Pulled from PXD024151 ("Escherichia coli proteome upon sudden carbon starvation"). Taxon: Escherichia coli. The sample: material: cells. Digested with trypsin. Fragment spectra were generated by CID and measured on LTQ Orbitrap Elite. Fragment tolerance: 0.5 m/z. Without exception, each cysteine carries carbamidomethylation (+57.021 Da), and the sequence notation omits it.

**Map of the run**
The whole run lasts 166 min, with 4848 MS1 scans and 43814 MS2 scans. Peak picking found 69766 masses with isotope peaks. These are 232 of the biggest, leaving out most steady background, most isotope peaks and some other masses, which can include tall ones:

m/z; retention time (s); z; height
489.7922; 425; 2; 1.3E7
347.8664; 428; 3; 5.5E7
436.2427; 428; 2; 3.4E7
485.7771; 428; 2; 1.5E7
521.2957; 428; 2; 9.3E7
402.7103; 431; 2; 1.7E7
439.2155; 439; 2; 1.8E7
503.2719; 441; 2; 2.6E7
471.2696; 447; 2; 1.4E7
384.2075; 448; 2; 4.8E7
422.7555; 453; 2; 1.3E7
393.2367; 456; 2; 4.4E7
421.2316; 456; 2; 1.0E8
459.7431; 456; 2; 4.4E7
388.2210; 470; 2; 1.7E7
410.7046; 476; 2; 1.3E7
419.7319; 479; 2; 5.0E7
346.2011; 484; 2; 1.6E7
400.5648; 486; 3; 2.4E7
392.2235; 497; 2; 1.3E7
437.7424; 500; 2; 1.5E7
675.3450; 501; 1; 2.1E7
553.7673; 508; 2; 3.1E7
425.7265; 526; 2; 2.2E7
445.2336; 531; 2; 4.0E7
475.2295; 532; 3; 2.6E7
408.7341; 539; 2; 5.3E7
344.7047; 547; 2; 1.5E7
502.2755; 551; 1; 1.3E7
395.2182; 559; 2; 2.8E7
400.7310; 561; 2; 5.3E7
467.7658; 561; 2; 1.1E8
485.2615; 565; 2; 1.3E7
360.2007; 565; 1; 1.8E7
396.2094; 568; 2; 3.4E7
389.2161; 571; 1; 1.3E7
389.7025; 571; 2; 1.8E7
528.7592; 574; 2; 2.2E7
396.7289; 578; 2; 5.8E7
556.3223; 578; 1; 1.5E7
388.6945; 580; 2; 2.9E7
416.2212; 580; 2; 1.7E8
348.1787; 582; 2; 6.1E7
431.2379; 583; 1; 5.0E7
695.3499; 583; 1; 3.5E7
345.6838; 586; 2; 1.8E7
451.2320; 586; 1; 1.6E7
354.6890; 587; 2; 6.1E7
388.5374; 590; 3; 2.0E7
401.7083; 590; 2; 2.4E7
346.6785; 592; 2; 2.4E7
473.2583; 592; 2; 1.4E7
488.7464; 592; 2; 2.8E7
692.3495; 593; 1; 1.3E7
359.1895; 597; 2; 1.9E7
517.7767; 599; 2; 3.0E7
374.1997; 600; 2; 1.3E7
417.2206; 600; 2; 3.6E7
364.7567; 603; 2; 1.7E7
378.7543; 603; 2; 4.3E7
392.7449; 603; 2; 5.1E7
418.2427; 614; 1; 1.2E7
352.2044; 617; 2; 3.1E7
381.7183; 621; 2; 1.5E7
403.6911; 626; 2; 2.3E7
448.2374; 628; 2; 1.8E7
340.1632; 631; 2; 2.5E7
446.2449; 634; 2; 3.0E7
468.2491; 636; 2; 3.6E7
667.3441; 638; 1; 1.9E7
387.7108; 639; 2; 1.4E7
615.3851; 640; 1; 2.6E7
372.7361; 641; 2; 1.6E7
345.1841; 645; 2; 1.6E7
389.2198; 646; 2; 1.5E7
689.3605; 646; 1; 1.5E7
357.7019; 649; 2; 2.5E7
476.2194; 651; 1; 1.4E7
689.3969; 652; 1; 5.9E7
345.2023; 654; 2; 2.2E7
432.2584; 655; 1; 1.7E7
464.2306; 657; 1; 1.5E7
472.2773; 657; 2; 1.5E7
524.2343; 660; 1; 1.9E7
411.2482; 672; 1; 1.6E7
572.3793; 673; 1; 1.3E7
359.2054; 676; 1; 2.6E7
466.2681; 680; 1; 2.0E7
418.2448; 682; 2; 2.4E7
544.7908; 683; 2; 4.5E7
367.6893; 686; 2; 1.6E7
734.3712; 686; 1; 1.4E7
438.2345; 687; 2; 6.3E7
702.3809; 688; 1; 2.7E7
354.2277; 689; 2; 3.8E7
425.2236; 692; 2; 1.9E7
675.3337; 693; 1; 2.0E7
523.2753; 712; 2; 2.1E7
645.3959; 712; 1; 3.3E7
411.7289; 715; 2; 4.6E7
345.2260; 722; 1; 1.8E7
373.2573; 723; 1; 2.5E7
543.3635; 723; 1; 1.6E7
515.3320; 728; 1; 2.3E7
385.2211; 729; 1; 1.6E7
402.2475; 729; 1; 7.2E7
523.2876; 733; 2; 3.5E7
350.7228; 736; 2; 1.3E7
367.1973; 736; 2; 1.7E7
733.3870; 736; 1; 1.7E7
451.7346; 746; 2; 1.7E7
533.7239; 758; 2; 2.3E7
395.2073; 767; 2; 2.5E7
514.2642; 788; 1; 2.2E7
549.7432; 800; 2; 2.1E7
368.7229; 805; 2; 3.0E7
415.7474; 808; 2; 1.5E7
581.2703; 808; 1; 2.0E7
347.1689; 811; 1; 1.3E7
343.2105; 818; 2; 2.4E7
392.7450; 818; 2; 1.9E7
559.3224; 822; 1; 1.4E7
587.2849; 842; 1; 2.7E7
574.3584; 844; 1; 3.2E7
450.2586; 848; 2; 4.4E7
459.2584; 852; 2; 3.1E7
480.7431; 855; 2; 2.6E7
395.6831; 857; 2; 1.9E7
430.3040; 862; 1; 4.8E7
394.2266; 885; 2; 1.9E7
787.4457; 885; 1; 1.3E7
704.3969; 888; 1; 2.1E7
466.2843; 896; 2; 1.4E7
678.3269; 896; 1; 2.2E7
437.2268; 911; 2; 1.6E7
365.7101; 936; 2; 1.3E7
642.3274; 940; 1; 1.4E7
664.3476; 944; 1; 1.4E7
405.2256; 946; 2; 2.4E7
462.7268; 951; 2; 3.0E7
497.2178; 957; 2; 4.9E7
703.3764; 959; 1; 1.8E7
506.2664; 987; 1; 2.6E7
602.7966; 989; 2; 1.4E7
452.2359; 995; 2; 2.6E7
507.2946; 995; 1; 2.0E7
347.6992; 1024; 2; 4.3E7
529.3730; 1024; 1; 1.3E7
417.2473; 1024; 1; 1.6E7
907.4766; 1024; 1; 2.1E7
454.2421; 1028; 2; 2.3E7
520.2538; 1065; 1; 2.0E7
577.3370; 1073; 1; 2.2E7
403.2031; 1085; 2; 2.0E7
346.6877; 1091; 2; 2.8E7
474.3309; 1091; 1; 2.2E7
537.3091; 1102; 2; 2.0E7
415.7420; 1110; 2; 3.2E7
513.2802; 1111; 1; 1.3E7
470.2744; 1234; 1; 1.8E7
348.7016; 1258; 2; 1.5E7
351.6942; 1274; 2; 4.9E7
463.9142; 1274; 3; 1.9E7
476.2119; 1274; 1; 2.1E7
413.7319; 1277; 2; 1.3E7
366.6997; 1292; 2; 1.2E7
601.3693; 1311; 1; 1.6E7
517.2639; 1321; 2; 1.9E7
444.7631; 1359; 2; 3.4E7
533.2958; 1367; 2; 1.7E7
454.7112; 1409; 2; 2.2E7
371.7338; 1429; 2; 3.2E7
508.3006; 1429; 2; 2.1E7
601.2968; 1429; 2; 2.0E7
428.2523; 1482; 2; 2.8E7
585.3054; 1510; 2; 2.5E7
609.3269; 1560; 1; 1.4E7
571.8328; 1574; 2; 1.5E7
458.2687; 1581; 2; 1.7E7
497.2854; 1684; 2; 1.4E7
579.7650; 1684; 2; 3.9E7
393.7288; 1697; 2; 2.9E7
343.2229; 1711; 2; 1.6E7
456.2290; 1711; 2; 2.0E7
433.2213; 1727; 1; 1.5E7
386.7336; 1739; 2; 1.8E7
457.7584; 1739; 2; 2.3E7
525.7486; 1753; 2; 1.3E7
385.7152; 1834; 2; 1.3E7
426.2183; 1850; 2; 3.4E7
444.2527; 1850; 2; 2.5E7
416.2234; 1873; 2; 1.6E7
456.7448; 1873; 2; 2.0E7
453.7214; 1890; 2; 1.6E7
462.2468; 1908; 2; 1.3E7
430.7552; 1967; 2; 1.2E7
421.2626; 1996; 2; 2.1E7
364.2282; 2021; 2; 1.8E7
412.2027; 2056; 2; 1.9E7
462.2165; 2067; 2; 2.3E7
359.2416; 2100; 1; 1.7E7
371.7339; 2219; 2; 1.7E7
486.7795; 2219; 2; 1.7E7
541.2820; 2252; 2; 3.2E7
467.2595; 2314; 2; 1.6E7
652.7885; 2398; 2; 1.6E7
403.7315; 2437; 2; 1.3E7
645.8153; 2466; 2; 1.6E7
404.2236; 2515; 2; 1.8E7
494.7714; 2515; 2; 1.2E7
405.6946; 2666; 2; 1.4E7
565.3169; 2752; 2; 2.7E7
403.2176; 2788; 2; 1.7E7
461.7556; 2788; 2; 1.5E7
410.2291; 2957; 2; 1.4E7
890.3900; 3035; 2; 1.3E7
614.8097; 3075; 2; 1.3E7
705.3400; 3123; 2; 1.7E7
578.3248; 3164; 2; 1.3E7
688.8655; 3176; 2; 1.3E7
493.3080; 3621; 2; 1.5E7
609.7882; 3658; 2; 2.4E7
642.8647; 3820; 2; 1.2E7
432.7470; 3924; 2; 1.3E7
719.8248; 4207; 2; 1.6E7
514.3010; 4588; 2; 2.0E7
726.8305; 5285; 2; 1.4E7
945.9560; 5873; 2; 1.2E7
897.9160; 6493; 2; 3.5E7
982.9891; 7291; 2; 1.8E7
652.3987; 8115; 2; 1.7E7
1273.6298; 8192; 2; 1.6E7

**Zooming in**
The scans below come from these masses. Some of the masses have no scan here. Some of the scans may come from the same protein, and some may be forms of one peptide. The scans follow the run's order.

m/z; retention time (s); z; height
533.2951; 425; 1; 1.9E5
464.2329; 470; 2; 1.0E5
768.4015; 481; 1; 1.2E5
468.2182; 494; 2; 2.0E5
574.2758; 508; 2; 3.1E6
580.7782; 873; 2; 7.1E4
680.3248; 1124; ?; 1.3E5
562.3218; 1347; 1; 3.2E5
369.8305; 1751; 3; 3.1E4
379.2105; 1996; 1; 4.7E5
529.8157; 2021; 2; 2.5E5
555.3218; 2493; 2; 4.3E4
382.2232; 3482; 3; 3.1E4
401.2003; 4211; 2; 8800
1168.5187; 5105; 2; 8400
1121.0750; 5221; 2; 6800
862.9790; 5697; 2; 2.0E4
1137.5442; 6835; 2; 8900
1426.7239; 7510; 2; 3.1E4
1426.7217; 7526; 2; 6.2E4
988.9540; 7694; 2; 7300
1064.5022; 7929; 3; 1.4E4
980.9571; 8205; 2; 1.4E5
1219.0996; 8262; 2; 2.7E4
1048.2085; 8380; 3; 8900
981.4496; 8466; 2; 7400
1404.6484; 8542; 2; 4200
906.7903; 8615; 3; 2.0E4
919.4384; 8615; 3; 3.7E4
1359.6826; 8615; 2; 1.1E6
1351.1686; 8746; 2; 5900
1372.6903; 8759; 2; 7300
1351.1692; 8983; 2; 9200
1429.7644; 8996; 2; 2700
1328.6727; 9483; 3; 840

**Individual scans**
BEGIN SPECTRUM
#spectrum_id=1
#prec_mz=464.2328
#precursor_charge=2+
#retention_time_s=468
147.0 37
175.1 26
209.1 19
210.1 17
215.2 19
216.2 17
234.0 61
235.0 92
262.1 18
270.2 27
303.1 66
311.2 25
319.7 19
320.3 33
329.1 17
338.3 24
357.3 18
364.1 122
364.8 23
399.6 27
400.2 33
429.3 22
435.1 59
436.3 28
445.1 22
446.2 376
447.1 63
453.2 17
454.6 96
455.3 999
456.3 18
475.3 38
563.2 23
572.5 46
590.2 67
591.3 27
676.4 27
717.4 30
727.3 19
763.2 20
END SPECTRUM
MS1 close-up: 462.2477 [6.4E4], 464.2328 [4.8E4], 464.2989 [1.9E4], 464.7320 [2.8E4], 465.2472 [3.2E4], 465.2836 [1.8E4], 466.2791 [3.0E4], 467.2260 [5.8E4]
Peptide: EAHDQISK
Estimated confidence: high
Protein: Uncharacterized protein YddB (yddB, P31827)
Peak labels: y1 (147.0); y2 (234.0); y4 (475.3); y5 (590.2); y6^2 (364.1); b3 (338.3); b4-18 (435.1); b5-18 (563.2); b7-18 (763.2); precursor-18^2 (455.3); y5 M+1 (591.3)

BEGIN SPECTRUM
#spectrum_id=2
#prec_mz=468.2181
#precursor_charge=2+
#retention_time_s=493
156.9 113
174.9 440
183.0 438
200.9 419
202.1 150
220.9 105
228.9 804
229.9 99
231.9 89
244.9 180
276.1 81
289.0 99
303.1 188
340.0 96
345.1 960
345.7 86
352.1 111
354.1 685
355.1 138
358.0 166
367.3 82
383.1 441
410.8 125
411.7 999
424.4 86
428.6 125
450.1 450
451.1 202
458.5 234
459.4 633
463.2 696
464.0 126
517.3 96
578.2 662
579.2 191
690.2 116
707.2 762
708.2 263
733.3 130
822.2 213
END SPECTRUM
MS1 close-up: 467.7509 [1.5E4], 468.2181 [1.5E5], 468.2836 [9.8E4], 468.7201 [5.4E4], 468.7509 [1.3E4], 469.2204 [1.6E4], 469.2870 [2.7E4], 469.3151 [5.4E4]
Peptide: LDEDCKR
Estimated confidence: high
Protein: Histidine--tRNA ligase (hisS, P60908)
Peak labels: y1 (174.9); y2 (303.1); y3 (463.2); y4 (578.2); y5 (707.2); y5^2 (354.1); y6 (822.2); y6^2 (411.7); b2 (228.9); b3 (358.0); y1-18 (156.9); b3-18 (340.0); a2 (200.9); precursor-18^2 (459.4); y3 M+1 (464.0); y4 M+1 (579.2); y5 M+1 (708.2)

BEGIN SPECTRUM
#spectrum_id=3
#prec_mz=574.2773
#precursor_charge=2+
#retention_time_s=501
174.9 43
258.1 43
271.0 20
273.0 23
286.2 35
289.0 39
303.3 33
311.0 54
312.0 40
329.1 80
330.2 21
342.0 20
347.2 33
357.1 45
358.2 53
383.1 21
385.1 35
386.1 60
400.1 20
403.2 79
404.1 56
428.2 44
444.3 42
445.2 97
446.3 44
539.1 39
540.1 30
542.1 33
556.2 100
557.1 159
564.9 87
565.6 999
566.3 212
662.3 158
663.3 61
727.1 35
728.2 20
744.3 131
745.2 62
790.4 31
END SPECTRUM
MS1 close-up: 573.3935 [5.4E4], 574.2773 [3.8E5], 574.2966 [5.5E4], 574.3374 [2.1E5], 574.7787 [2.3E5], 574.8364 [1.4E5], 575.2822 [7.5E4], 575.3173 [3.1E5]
Peptide: QGSMPEDQKK
Estimated confidence: fairly high
Protein: Periplasmic chaperone PpiD (ppiD, P0ADY1)
Peak labels: y3 (403.2); y6 (744.3); b3 (273.0); y2-17 (258.1); precursor-18^2 (565.6)

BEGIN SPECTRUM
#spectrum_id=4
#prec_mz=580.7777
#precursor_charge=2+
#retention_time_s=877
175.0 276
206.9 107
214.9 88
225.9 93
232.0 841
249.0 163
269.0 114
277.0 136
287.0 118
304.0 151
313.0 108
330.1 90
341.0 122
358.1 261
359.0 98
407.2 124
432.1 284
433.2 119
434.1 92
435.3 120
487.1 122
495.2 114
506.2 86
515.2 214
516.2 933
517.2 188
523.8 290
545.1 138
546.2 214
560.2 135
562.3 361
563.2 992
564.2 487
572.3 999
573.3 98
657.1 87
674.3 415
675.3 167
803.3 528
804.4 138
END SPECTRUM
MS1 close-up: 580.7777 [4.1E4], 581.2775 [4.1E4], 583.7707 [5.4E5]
Peptide: NGWENKQER
Estimated confidence: high
Protein: 2,7-anhydro-N-acetylneuraminate hydratase (nanY, P39353)
Peak labels: y1 (175.0); y2 (304.0); y3 (432.1); y4 (560.2); y5 (674.3); y6 (803.3); y7^2 (495.2); y8^2 (523.8); b3 (358.1); b4 (487.1); y2-17 (287.0); b3-17 (341.0); a3 (330.1); y5 M+1 (675.3); y6 M+1 (804.4)

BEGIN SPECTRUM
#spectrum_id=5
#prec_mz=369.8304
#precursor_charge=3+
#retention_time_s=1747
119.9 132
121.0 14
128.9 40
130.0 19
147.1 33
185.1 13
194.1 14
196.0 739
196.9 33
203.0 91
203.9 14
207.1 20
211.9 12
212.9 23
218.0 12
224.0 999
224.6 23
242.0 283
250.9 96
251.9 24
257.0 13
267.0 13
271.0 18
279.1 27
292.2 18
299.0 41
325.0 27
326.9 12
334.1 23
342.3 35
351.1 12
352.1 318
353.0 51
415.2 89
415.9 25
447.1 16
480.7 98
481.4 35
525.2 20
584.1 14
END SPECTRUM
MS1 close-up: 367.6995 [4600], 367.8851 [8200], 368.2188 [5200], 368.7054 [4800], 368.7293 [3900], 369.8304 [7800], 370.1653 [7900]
Peptide: FMNMHDNAK
Estimated confidence: high
Protein: 2,7-anhydro-N-acetylneuraminate hydratase (nanY, P39353)
Peak labels: y1 (147.1); y4^2 (224.0); y7^2 (415.2); y8^2 (480.7); b2 (279.1); a2 (250.9); immonium F (119.9)

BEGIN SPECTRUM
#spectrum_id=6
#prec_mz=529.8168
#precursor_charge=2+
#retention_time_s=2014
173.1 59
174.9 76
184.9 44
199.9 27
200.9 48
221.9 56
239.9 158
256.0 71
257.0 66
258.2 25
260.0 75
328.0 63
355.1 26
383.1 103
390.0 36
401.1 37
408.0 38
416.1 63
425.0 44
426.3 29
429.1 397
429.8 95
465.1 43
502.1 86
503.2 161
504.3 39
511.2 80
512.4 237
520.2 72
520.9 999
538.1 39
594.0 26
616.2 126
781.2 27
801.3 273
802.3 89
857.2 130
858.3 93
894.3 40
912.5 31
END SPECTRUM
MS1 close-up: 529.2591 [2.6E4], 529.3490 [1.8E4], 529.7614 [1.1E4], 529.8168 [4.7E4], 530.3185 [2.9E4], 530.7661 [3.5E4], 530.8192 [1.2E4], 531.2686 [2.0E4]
Peptide: EKGQLSGVIK
Estimated confidence: high
Protein: Periplasmic chaperone PpiD (ppiD, P0ADY1)
Peak labels: y2 (260.0); y4 (416.1); y5 (503.2); y6 (616.2); y8 (801.3); y8^2 (401.1); y9^2 (465.1); b2-18 (239.9); b4-18 (425.0); b5-18 (538.1); b8-18 (781.2); b9-18 (894.3); precursor-18^2 (520.9); y5 M+1 (504.3); y8 M+1 (802.3)

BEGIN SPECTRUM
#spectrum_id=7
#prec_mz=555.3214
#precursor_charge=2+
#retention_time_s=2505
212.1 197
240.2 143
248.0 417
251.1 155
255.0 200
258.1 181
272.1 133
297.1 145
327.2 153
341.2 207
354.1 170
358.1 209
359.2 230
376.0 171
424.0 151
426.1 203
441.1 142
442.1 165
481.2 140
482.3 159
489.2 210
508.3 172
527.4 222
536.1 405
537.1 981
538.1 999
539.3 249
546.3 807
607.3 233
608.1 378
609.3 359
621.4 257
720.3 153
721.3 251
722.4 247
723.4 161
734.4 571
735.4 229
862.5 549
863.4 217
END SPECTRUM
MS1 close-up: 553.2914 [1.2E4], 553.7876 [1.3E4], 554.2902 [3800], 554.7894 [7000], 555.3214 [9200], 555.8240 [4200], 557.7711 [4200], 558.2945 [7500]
Peptide: TRYSIIQTK
Estimated confidence: high
Protein: Periplasmic chaperone PpiD (ppiD, P0ADY1)
Peak labels: y2 (248.0); y3 (376.0); y4 (489.2); b2 (258.1); b4 (508.3); b5 (621.4); b6 (734.4); b7 (862.5); y3-18 (358.1); b2-18 (240.2); precursor-18^2 (546.3); b6 M+1 (735.4); b7 M+1 (863.4)

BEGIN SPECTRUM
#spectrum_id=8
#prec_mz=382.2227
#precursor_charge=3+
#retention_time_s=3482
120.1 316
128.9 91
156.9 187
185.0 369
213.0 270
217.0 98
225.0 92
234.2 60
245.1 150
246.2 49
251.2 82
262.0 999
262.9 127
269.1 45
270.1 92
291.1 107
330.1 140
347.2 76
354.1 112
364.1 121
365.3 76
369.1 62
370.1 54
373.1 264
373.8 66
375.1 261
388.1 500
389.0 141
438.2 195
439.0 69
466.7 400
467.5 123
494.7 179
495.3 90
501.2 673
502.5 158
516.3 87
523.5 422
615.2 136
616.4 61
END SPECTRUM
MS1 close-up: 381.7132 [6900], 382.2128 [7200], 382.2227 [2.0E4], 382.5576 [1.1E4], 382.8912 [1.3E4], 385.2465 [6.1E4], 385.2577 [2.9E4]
Peptide: VGLVDKPNFR
Estimated confidence: fairly high
Protein: Undecaprenyl-phosphate alpha-N-acetylglucosaminyl 1-phosphate transferase (wecA, Q8XAS7)
Peak labels: y7^2 (438.2); y8^2 (494.7); y9^2 (523.5); b3 (270.1); b4 (369.1); y4-17 (516.3); immonium F (120.1)

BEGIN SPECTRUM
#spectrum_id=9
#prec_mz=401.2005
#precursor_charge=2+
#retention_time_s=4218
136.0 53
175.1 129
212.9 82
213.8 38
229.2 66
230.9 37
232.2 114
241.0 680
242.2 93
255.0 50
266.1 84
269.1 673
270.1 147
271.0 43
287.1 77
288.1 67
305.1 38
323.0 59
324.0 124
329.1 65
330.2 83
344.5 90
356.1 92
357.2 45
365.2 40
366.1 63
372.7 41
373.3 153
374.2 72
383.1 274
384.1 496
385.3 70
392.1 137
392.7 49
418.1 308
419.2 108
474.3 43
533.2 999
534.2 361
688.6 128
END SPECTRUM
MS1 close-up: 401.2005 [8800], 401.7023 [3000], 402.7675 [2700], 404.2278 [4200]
Peptide: unidentified

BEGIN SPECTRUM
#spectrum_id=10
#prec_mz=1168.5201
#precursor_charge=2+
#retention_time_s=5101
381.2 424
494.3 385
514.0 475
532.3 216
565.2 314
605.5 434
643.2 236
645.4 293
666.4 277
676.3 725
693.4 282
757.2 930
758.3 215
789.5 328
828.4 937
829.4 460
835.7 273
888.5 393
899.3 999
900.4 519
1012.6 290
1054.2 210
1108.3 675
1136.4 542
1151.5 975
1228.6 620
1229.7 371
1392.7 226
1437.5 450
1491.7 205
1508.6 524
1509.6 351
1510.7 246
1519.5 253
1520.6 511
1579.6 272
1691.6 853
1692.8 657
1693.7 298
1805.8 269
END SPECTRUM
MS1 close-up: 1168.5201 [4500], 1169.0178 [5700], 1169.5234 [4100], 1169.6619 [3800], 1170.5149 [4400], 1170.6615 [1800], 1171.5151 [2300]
Peptide: M[+15.9949]QQQLGDQYSELAANEGYM[+15.9949]K
Estimated confidence: high
Protein: Periplasmic chaperone PpiD (ppiD, P0ADY1)
Peak labels: y4 (514.0); y5 (643.2); y6 (757.2); y7 (828.4); y8 (899.3); y9 (1012.6); y11 (1228.6); y13 (1519.5); y15 (1691.6); b4 (532.3); b5 (645.4); b9 (1108.3); b12 (1437.5); b13 (1508.6); b14 (1579.6); b13-17 (1491.7); b16-17 (1805.8); y6 M+1 (758.3); y7 M+1 (829.4); y8 M+1 (900.4); y11 M+1 (1229.7); b13 M+1 (1509.6); y15 M+1 (1692.8)

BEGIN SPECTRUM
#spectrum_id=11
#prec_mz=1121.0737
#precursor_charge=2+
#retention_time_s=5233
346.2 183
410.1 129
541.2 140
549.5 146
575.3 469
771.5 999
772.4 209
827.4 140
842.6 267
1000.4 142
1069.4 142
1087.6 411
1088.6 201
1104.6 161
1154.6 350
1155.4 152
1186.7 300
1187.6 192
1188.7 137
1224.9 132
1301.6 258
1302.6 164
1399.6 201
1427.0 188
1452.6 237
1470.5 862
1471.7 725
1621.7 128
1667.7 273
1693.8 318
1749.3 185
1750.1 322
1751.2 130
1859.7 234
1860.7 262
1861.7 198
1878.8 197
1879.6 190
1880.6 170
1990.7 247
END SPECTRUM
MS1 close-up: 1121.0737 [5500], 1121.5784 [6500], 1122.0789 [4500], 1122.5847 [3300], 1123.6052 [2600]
Peptide: HIIQGPMYDVSGTAPVNVTNK
Estimated confidence: high
Protein: Thiol:disulfide interchange protein DsbC (dsbC, P0AEG7)
Peak labels: y5 (575.3); y7 (771.5); y8 (842.6); y10 (1000.4); y11 (1087.6); y12 (1186.7); y13 (1301.6); y17 (1750.1); y19 (1990.7); b5 (549.5); b10 (1154.6); b13 (1399.6); b14 (1470.5); b3-18 (346.2); b14-18 (1452.6); y7 M+1 (772.4); y11 M+1 (1088.6); b10 M+1 (1155.4); y12 M+1 (1187.6); y13 M+1 (1302.6); y17 M+1 (1751.2)

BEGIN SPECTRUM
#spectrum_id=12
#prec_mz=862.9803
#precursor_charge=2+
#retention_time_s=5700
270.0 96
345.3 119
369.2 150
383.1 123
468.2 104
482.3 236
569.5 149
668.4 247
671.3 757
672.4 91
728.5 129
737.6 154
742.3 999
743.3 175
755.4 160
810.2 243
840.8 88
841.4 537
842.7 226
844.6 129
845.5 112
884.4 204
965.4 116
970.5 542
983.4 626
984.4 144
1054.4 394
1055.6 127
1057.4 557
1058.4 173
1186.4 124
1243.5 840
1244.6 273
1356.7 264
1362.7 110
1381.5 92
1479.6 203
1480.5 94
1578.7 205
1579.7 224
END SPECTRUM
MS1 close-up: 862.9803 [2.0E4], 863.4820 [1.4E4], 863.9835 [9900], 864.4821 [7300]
Peptide: VAVVLGESEVAN[-17.0265]GTAVVK
Estimated confidence: medium
Protein: Histidine--tRNA ligase (hisS, P60908), if the peptide is right
Peak labels: y3 (345.3); y7 (671.3); y8 (742.3); y9 (841.4); y10 (970.5); y11 (1057.4); y12 (1186.4); y13 (1243.5); y14 (1356.7); y15^2 (728.5); b3 (270.0); b4 (369.2); b5 (482.3); b7 (668.4); b8 (755.4); b9 (884.4); b10 (983.4); b11 (1054.4); b16 (1479.6); b17 (1578.7); b10-18 (965.4); b15-18 (1362.7); y7 M+1 (672.4); y8 M+1 (743.3); b10 M+1 (984.4); b11 M+1 (1055.6); y11 M+1 (1058.4); y13 M+1 (1244.6); b16 M+1 (1480.5); b17 M+1 (1579.7)

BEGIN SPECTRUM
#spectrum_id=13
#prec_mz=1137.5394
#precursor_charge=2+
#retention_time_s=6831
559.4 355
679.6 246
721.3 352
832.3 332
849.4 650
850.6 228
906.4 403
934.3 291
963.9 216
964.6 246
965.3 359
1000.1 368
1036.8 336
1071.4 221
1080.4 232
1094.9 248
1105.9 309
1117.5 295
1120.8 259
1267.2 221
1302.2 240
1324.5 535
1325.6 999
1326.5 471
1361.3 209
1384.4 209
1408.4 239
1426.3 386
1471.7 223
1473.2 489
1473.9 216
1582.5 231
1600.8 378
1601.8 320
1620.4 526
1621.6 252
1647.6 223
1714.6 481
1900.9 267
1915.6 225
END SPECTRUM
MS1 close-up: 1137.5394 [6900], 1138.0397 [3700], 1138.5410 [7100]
Peptide: YNGILNQM[+15.9949]GMTADQYAQALR
Estimated confidence: fairly high
Could also be: YNGILNQMGM[+15.9949]TADQYAQALR (very low)
Protein: Periplasmic chaperone PpiD (ppiD, P0ADY1)
Peak labels for the leading candidate: y6 (721.3); y7 (849.4); y8 (964.6); y12 (1324.5); y13 (1471.7); b17 (1915.6); b13-17 (1408.4)

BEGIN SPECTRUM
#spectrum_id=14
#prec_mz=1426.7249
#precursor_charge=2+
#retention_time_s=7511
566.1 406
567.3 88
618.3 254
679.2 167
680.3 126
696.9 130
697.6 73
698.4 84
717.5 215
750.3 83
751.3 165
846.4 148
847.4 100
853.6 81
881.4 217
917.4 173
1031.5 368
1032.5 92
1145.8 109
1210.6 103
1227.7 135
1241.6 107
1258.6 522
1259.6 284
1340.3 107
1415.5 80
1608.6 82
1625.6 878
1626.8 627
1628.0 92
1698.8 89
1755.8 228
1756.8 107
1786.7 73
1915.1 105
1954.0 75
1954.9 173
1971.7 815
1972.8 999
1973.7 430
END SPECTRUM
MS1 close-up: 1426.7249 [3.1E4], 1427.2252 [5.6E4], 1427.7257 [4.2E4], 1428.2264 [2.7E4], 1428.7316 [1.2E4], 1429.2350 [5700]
Peptide: ELGANVIAIGCEPNGVNINAEVGATDVR
Estimated confidence: fairly high
Protein: Phosphoglucosamine mutase (glmM, P31120)
Peak labels: y6 (618.3); y7 (717.5); y8 (846.4); y9 (917.4); y10 (1031.5); y12 (1258.6); y16 (1625.6); y18 (1915.1); y19 (1971.7); b7 (697.6); b9 (881.4); b12 (1227.7); y19-18 (1954.0); y19-17 (1954.9); b6-18 (566.1); b7-18 (679.2); b8-18 (750.3); b8-17 (751.3); b12-17 (1210.6); a9 (853.6); y12-17 or y24^2 (1241.6); y8 M+1 (847.4); y10 M+1 (1032.5); y12 M+1 (1259.6); y19 M+1 (1972.8)

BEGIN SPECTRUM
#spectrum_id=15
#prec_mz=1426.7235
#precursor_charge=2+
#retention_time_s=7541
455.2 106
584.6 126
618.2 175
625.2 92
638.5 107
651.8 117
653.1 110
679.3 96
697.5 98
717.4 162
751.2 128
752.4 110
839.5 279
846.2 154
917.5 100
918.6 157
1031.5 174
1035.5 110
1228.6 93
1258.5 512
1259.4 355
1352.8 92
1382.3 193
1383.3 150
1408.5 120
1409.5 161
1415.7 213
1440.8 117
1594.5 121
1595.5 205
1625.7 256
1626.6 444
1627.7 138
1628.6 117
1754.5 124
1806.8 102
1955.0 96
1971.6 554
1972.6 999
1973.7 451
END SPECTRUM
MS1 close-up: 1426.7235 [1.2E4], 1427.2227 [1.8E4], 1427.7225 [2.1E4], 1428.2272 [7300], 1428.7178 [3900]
The same precursor as scan 14. Shared peaks include scan 14's y6, y7, y8, y9, y10, y12, y16 and y19.
Peptide: ELGANVIAIGCEPNGVNINAEVGATDVR
Estimated confidence: fairly high
Protein: Phosphoglucosamine mutase (glmM, P31120)
Peak labels: y6 (618.2); y7 (717.4); y8 (846.2); y9 (917.5); y10 (1031.5); y12 (1258.5); y16 (1625.7); y19 (1971.6); b7 (697.5); b16 (1594.5); b7-18 (679.3); b8-17 (751.2); y12 M+1 (1259.4)

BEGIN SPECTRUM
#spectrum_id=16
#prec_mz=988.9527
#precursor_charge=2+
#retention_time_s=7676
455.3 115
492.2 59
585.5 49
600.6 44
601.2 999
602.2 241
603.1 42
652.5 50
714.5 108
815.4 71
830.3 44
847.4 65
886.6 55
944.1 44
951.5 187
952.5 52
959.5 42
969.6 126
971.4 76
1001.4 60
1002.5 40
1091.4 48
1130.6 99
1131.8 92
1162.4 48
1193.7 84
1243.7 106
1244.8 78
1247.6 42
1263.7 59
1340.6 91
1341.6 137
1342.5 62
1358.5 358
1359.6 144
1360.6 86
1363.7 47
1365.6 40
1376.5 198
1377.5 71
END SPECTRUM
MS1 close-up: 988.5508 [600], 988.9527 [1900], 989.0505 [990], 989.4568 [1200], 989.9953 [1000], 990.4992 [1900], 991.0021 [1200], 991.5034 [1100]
Peptide: NGGDM[+15.9949]GWLEDATIPDELK
Estimated confidence: fairly high
Protein: Periplasmic chaperone PpiD (ppiD, P0ADY1)
Peak labels: y5 (601.2); y6 (714.5); y7 (815.4); y8 (886.6); y9 (1001.4); y10 (1130.6); y11 (1243.7); b8 (847.4); b10 (1091.4); b11 (1162.4); b12 (1263.7); b13 (1376.5); b8-17 (830.3); b9-17 (959.5); b13-18 (1358.5); y5 M+1 (602.2); y9 M+1 (1002.5); y11 M+1 (1244.8); b13 M+1 (1377.5)

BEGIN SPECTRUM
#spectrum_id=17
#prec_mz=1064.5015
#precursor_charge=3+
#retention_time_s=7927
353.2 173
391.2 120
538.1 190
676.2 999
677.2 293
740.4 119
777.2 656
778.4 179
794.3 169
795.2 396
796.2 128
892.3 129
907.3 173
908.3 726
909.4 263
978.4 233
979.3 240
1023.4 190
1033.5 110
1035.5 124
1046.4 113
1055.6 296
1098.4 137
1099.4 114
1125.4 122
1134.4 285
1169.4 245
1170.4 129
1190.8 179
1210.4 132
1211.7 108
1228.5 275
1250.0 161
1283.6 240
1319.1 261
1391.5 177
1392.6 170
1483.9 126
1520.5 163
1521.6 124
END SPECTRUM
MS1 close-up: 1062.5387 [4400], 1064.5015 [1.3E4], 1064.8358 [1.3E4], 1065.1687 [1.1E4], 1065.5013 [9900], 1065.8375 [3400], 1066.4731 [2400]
Peptide: QPVTEQEIASYYEQNKNNFMTPEQFR
Estimated confidence: fairly high
Protein: Periplasmic chaperone PpiD (ppiD, P0ADY1)
Peak labels: y5 (676.2); y6 (777.2); y7 (908.3); y9 (1169.4); y10 (1283.6); y14^2 (892.3); y17^2 (1098.4); y19^2 (1190.8); y21^2 (1319.1); y24^2 (1483.9); b5-17 (538.1); b7-17 (795.2); b8-18 (907.3); b9-18 (978.4); b9-17 (979.3); b11-18 (1228.5); b12-18 (1391.5); b13-18 (1520.5); b7-18 or y19^3 (794.3); b21-17^2 or b21-18^2 (1250.0); y5 M+1 (677.2); y6 M+1 (778.4); b7-17 M+1 (796.2); y7 M+1 (909.4); y9 M+1 (1170.4); b13-18 M+1 (1521.6)

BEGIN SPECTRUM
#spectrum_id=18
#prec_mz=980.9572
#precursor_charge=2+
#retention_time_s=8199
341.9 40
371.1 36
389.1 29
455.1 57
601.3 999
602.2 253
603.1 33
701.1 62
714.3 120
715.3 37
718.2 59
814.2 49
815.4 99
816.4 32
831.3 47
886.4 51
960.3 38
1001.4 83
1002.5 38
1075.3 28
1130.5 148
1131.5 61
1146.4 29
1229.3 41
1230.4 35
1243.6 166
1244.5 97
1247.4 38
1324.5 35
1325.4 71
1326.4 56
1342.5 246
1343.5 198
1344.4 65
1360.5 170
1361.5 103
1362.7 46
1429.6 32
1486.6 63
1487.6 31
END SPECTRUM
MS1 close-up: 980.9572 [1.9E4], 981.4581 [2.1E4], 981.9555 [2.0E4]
Against scan 16, this peptide measures about 15.99 Da lighter. Shared peaks include scan 16's y5, y6, y7, y8, y9, y10 and y11. Shifted by that mass: scan 16's b8 to 831.3, b10 to 1075.3, b11 to 1146.4, b12 to 1247.4, b13 to 1360.5.
Peptide: NGGDMGWLEDATIPDELK
Estimated confidence: high
Protein: Periplasmic chaperone PpiD (ppiD, P0ADY1)
Peak labels: y3 (389.1); y5 (601.3); y6 (714.3); y7 (815.4); y8 (886.4); y9 (1001.4); y10 (1130.5); y11 (1243.6); y12 (1429.6); y13 (1486.6); b7 (718.2); b8 (831.3); b9 (960.3); b10 (1075.3); b11 (1146.4); b12 (1247.4); b13 (1360.5); y3-18 (371.1); b7-17 (701.1); b8-17 (814.2); b12-18 (1229.3); b13-18 (1342.5); y5 M+1 (602.2); y7 M+1 (816.4); y9 M+1 (1002.5); y10 M+1 (1131.5); y11 M+1 (1244.5); b13 M+1 (1361.5); y13 M+1 (1487.6)

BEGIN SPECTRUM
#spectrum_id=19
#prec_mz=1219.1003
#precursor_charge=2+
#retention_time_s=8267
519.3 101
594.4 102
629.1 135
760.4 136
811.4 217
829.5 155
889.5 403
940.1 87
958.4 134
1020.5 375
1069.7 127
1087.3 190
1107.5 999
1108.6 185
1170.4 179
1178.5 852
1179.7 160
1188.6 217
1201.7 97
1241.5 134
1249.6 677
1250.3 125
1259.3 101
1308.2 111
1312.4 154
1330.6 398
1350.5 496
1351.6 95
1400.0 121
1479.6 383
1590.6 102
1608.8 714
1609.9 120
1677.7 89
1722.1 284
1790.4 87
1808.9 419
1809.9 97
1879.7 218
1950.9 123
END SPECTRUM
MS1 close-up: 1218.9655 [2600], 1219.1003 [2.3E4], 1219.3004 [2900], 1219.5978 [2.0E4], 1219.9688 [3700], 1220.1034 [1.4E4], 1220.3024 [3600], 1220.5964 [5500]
Peptide: TEQQAASLEETAASMEQLTATVK
Estimated confidence: fairly high
Protein: Methyl-accepting chemotaxis protein I (tsr, P02942)
Peak labels: y5 (519.3); y7 (760.4); y8 (889.5); y9 (1020.5); y10 (1107.5); y11 (1178.5); y12 (1249.6); y13 (1350.5); y14 (1479.6); y15 (1608.8); y16 (1722.1); y17 (1808.9); y18 (1879.7); y19 (1950.9); b6 (629.1); b8 (829.5); b9 (958.4); b10 (1087.3); b11 (1188.6); b12 (1259.3); b13 (1330.6); b16 (1677.7); y15-18 (1590.6); b8-18 (811.4); b11-18 (1170.4); b12-18 (1241.5); b13-18 (1312.4); y10 M+1 (1108.6); y13 M+1 (1351.6); y15 M+1 (1609.9); y17 M+1 (1809.9)

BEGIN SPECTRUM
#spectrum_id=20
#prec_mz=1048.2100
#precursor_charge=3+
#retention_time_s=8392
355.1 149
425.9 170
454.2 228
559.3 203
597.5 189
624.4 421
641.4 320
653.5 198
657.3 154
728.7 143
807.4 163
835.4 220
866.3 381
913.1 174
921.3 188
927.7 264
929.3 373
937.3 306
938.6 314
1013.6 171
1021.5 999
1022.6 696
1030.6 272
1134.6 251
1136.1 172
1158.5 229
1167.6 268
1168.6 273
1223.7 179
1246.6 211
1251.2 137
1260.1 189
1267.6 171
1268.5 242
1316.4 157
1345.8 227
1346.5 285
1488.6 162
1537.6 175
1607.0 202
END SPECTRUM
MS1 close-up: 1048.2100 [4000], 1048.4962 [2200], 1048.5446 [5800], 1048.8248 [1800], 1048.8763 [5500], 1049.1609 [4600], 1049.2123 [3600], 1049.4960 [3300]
Peptide: APWVGITQDEAVAQNADNQLPGIISHIER
Estimated confidence: fairly high
Protein: Transcriptional regulator ModE (modE, P0A9G9)
Peak labels: y5 (641.4); y9 (1021.5); y10 (1134.6); y17^2 (938.6); y23^2 (1260.1); y24^2 (1316.4); b3 (355.1); b4 (454.2); b6 (624.4); b11 (1168.6); b12 (1267.6); b8-18 (835.4); y9 M+1 (1022.6)

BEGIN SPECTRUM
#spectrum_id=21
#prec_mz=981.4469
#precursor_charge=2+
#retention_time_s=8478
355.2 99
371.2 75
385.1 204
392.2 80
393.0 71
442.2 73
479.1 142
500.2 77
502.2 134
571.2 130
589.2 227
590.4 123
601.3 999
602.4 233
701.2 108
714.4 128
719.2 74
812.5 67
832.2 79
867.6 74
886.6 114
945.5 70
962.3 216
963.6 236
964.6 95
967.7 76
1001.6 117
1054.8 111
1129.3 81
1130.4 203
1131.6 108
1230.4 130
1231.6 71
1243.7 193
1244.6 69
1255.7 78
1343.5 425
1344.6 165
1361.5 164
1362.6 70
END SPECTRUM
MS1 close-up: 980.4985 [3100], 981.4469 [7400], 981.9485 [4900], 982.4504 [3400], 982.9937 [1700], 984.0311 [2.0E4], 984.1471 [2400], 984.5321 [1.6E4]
Against scan 18, the neutral mass is about 0.98 Da heavier. Shared peaks include scan 18's y5, y6, y8, y9 and y11.
Peptide: N[+0.9840]GGDMGWLEDATIPDELK
Estimated confidence: fairly high
Protein: Periplasmic chaperone PpiD (ppiD, P0ADY1)
Peak labels: y5 (601.3); y6 (714.4); y8 (886.6); y9 (1001.6); y11 (1243.7); b7 (719.2); b8 (832.2); b13 (1361.5); y3-18 (371.2); b7-18 (701.2); b11-18 (1129.3); b12-18 (1230.4); b13-18 (1343.5); y10 or b11-17 (1130.4); y5 M+1 (602.4); y11 M+1 (1244.6); b13-18 M+1 (1344.6); b13 M+1 (1362.6)

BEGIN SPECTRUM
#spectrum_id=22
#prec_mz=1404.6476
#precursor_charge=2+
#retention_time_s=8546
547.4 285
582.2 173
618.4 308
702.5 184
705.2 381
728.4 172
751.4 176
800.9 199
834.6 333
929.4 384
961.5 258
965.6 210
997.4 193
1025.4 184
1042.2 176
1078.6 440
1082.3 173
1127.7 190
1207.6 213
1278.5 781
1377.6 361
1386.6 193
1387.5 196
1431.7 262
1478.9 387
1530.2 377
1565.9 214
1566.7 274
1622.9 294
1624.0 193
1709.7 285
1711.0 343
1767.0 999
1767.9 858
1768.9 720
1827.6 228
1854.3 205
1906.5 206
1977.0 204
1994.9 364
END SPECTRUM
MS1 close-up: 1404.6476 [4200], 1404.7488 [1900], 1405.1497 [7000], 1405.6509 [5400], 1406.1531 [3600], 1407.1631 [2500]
Peptide: YM[+15.9949]M[+15.9949]DQNNIGSGSTVAELMESASISLK
Estimated confidence: high
Protein: Methyl-accepting chemotaxis protein I (tsr, P02942)
Peak labels: y5 (547.4); y6 (618.4); y7 (705.2); y8 (834.6); y9 (965.6); y10 (1078.6); y11 (1207.6); y12 (1278.5); y13 (1377.6); y14 (1478.9); y15 (1565.9); y16 (1622.9); y17 (1709.7); y18 (1767.0); y20^2 (997.4); b7 (929.4); b8 (1042.2); b13 (1431.7); y20-17 (1977.0); b8-17 (1025.4); b9-17 (1082.3); y16 M+1 (1624.0); y18 M+1 (1767.9)

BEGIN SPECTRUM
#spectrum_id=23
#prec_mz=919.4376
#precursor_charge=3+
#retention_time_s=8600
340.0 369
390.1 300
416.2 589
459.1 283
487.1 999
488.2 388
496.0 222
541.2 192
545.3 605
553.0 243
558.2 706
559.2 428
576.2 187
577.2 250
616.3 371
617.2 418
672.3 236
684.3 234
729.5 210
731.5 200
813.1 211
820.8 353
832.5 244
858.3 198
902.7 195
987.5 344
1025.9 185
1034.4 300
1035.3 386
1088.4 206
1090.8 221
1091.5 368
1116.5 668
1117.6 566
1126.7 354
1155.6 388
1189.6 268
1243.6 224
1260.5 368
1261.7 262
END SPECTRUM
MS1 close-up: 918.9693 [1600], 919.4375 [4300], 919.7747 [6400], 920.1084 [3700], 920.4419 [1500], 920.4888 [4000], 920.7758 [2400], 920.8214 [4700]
Peptide: ENNFALPAVNCVGTDSINAVLETAAK with a calcium ion in place of two protons (+37.947 Da) (unlocalised)
Estimated confidence: low
Protein: Fructose-bisphosphate aldolase class 2 (fbaA, P0AB72), if the peptide is right
Peak labels: y4 (390.1); y7 (731.5); y9^2 (459.1); y11 (1116.5); y20^2 (1034.4); y21^2 (1091.5); y22^2 (1126.7); b5 (576.2); b15^2 (820.8); b4-18 (487.1); b5-18 (558.2); b6-17 (672.3); y20-17^2 or y20-18^2 (1025.9); b4-18 M+1 (488.2); y11 M+1 (1117.6)

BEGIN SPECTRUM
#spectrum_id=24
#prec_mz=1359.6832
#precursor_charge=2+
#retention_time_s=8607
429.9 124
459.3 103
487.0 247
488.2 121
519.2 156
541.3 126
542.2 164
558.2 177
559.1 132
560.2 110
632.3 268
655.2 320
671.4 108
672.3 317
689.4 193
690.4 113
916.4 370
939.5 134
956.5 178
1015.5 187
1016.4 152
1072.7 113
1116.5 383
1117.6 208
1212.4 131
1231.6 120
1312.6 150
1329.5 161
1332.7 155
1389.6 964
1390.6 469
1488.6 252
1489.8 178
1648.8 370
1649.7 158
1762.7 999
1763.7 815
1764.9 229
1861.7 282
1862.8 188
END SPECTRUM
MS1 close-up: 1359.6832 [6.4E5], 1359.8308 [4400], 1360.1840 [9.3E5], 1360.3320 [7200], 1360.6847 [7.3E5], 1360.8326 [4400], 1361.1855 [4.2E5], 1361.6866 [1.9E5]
Peptide: ENNFALPAVNCVGTDSINAVLETAAK
Estimated confidence: fairly high
Protein: Fructose-bisphosphate aldolase class 2 (fbaA, P0AB72)
Peak labels: y5 (519.2); y6 (632.3); y9 (916.4); y11 (1116.5); y12 (1231.6); y13 (1332.7); y14 (1389.6); y15 (1488.6); y16 (1648.8); y17 (1762.7); y18 (1861.7); y20^2 (1015.5); b6 (689.4); b9 (956.5); b12 (1329.5); b4-18 (487.0); b5-18 (558.2); b6-18 (671.4); b6-17 (672.3); b9-17 (939.5); b11-18 (1212.4); b12-17 (1312.6); b6 M+1 (690.4); y11 M+1 (1117.6); y14 M+1 (1390.6); y15 M+1 (1489.8); y16 M+1 (1649.7); y17 M+1 (1763.7); y18 M+1 (1862.8)

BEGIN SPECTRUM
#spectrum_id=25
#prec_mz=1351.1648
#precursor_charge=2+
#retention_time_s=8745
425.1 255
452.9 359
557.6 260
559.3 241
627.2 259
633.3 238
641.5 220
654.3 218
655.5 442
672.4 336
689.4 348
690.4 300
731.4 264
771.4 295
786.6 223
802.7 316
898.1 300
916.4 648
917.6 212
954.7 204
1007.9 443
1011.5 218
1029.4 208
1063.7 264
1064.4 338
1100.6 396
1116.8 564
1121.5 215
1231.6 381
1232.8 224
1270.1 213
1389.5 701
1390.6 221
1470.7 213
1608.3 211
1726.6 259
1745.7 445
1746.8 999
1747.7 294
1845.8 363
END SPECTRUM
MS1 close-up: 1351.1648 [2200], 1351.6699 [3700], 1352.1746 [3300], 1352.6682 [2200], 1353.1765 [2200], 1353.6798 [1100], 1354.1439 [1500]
Peptide: ENNFALPAVN[-17.0265]CVGTDSINAVLETAAK
Estimated confidence: very low
Protein: Fructose-bisphosphate aldolase class 2 (fbaA, P0AB72), if the peptide is right
Peak labels: y7 (731.4); y8 (802.7); y9 (916.4); y10 (1029.4); y11 (1116.8); y12 (1231.6); y14 (1389.5); y17 (1745.7); y21^2 (1063.7); b6 (689.4); b7 (786.6); b14 (1470.7); y10-18 (1011.5); b5-17 (559.3); b6-17 (672.4); y9 M+1 (917.6); y12 M+1 (1232.8); y14 M+1 (1390.6)

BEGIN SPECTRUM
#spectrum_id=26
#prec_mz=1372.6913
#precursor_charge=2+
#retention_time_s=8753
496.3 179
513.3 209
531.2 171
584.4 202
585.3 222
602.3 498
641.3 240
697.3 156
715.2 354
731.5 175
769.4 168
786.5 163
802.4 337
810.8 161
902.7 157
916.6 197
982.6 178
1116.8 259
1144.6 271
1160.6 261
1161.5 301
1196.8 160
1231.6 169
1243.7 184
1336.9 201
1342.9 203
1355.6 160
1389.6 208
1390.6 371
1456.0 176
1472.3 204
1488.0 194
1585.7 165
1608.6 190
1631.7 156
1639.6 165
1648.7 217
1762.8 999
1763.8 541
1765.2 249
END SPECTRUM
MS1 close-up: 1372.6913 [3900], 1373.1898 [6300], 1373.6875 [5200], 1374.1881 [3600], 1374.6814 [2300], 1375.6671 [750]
Peptide: [+26.0157]-ENNFALPAVNCVGTDSINAVLETAAK
Estimated confidence: low
Protein: Fructose-bisphosphate aldolase class 2 (fbaA, P0AB72), if the peptide is right
Peak labels: y7 (731.5); y8 (802.4); y9 (916.6); y12 (1231.6); y14 (1389.6); y16 (1648.7); y17 (1762.8); b4 (531.2); b5 (602.3); b6 (715.2); b9 (982.6); b12 (1355.6); y16-17 (1631.7); b4-18 (513.3); b5-17 (585.3); b6-18 (697.3); y17 M+1 (1763.8)

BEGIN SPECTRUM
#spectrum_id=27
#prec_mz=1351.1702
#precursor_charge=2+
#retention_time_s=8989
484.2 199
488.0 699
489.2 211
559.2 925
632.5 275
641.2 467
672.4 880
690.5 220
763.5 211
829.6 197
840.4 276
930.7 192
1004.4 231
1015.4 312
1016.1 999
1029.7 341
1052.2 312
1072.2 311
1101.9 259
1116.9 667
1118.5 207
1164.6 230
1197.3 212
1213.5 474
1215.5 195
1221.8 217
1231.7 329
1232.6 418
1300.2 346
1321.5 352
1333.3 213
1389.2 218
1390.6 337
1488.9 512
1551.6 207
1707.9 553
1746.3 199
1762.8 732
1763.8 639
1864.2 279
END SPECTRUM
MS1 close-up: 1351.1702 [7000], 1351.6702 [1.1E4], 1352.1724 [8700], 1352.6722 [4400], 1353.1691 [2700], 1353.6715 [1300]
Peptide: EN[-17.0265]NFALPAVNCVGTDSINAVLETAAK
Estimated confidence: very low
Could also be: ENN[-17.0265]FALPAVNCVGTDSINAVLETAAK (very low)
Protein: Fructose-bisphosphate aldolase class 2 (fbaA, P0AB72), if the peptide is right
Peak labels for the leading candidate: y6 (632.5); y10 (1029.7); y11 (1116.9); y12 (1231.7); y15 (1488.9); y17 (1762.8); y20^2 (1015.4); y21^2 (1072.2); b4 (488.0); b5 (559.2); b6 (672.4); b8 (840.4); b11 (1213.5); b4 M+1 (489.2); y17 M+1 (1763.8)

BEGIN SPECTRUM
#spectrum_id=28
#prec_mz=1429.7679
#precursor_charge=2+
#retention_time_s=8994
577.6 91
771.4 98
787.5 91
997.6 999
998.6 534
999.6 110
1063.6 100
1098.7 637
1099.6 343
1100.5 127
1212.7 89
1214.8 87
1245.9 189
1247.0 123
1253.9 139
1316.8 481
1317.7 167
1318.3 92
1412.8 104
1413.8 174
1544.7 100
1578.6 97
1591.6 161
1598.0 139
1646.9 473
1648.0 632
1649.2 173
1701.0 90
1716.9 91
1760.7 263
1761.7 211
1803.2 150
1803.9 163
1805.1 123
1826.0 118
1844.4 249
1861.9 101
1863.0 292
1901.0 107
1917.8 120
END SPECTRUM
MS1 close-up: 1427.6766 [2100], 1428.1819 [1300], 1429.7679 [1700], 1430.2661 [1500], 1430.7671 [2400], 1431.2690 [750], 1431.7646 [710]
Peptide: SGLLDTLQNNGVGCIAFTPLAQGLLTGK
Estimated confidence: fairly high
Protein: L-glyceraldehyde 3-phosphate reductase (gpr, Q46851)
Peak labels: y8 (787.5); y10 (997.6); y11 (1098.7); y12 (1245.9); y13 (1316.8); y16 (1646.9); y18 (1803.2); b12 (1212.7); b18 (1861.9); y14-17 (1412.8); y10 M+1 (998.6); y11 M+1 (1099.6); y12 M+1 (1247.0); y13 M+1 (1317.7)

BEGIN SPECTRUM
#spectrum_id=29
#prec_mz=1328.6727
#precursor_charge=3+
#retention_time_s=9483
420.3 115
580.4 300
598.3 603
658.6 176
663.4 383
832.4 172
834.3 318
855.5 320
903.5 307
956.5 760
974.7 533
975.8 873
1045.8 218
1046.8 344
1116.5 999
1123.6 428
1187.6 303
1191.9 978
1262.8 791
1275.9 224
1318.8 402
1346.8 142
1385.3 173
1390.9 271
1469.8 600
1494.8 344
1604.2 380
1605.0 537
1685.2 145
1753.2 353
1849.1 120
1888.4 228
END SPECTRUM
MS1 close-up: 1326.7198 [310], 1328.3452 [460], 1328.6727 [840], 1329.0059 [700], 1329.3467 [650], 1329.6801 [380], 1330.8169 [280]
Peptide: GIDQVGLAVAEMDRVTQQNAALVEESAAAAAALEEQASR selected as M+1
Estimated confidence: low
Protein: Methyl-accepting chemotaxis protein I (tsr, P02942), if the peptide is right
Peak labels: y7 (832.4); y8 (903.5); y9 (974.7); y10 (1045.8); y11 (1116.5); y12 (1187.6); y16 (1604.2); b29^2 (1469.8); b35-18^2 (1753.2); b18^2 or y9-18 (956.5)

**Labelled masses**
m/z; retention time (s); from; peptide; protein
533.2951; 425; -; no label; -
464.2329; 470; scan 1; EAHDQISK; yddB
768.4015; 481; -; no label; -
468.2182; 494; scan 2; LDEDCKR; hisS
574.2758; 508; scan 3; QGSMPEDQKK; ppiD
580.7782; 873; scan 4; NGWENKQER; nanY
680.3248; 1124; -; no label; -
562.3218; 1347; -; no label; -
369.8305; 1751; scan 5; FMNMHDNAK; nanY
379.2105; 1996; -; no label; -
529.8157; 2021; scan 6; EKGQLSGVIK; ppiD
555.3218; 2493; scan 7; TRYSIIQTK; ppiD
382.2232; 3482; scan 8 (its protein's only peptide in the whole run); VGLVDKPNFR; wecA (rests on one peptide)
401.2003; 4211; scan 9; no label; -
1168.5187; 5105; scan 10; M[+15.9949]QQQLGDQYSELAANEGYM[+15.9949]K; ppiD
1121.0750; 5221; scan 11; HIIQGPMYDVSGTAPVNVTNK; dsbC
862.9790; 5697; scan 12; VAVVLGESEVAN[-17.0265]GTAVVK (uncertain); hisS, if the peptide is right
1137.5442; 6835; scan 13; YNGILNQM[+15.9949]GMTADQYAQALR (site uncertain); ppiD
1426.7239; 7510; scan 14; ELGANVIAIGCEPNGVNINAEVGATDVR; glmM
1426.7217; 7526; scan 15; ELGANVIAIGCEPNGVNINAEVGATDVR; glmM
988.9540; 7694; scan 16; NGGDM[+15.9949]GWLEDATIPDELK; ppiD
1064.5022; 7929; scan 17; QPVTEQEIASYYEQNKNNFMTPEQFR; ppiD
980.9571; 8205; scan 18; NGGDMGWLEDATIPDELK; ppiD
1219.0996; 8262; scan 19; TEQQAASLEETAASMEQLTATVK; tsr
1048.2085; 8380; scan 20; APWVGITQDEAVAQNADNQLPGIISHIER; modE
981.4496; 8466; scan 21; N[+0.9840]GGDMGWLEDATIPDELK; ppiD
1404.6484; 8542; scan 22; YM[+15.9949]M[+15.9949]DQNNIGSGSTVAELMESASISLK; tsr
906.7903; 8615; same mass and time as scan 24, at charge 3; ENNFALPAVNCVGTDSINAVLETAAK; fbaA
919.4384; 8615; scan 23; ENNFALPAVNCVGTDSINAVLETAAK plus a calcium ion in place of two protons (+37.947 Da), site not determined (only a guess); fbaA, if the peptide is right
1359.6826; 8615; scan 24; ENNFALPAVNCVGTDSINAVLETAAK; fbaA
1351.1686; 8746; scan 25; ENNFALPAVN[-17.0265]CVGTDSINAVLETAAK (only a guess); fbaA, if the peptide is right
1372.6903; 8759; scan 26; [+26.0157]-ENNFALPAVNCVGTDSINAVLETAAK (only a guess); fbaA, if the peptide is right
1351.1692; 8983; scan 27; EN[-17.0265]NFALPAVNCVGTDSINAVLETAAK (only a guess); fbaA, if the peptide is right
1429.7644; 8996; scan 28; SGLLDTLQNNGVGCIAFTPLAQGLLTGK; gpr
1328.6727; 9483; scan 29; GIDQVGLAVAEMDRVTQQNAALVEESAAAAAALEEQASR selected as M+1 (uncertain); tsr, if the peptide is right

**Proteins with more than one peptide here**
- Scans 3, 6, 7, 10, 13, 16, 17, 18 and 21: 7 peptides of Periplasmic chaperone PpiD (ppiD, P0ADY1). These scans cover residues 66-85, 138-157, 207-232, 269-277, 311-328, 334-343 and 577-586 of its 623 residues.
- Scans 4 and 5: 2 peptides of 2,7-anhydro-N-acetylneuraminate hydratase (nanY, P39353). These scans cover residues 19-27 and 149-157 of its 372 residues.
- Scans 19 and 22: 2 peptides of Methyl-accepting chemotaxis protein I (tsr, P02942). These scans cover residues 74-99 and 295-317 of its 551 residues. Scan 29 may belong here too.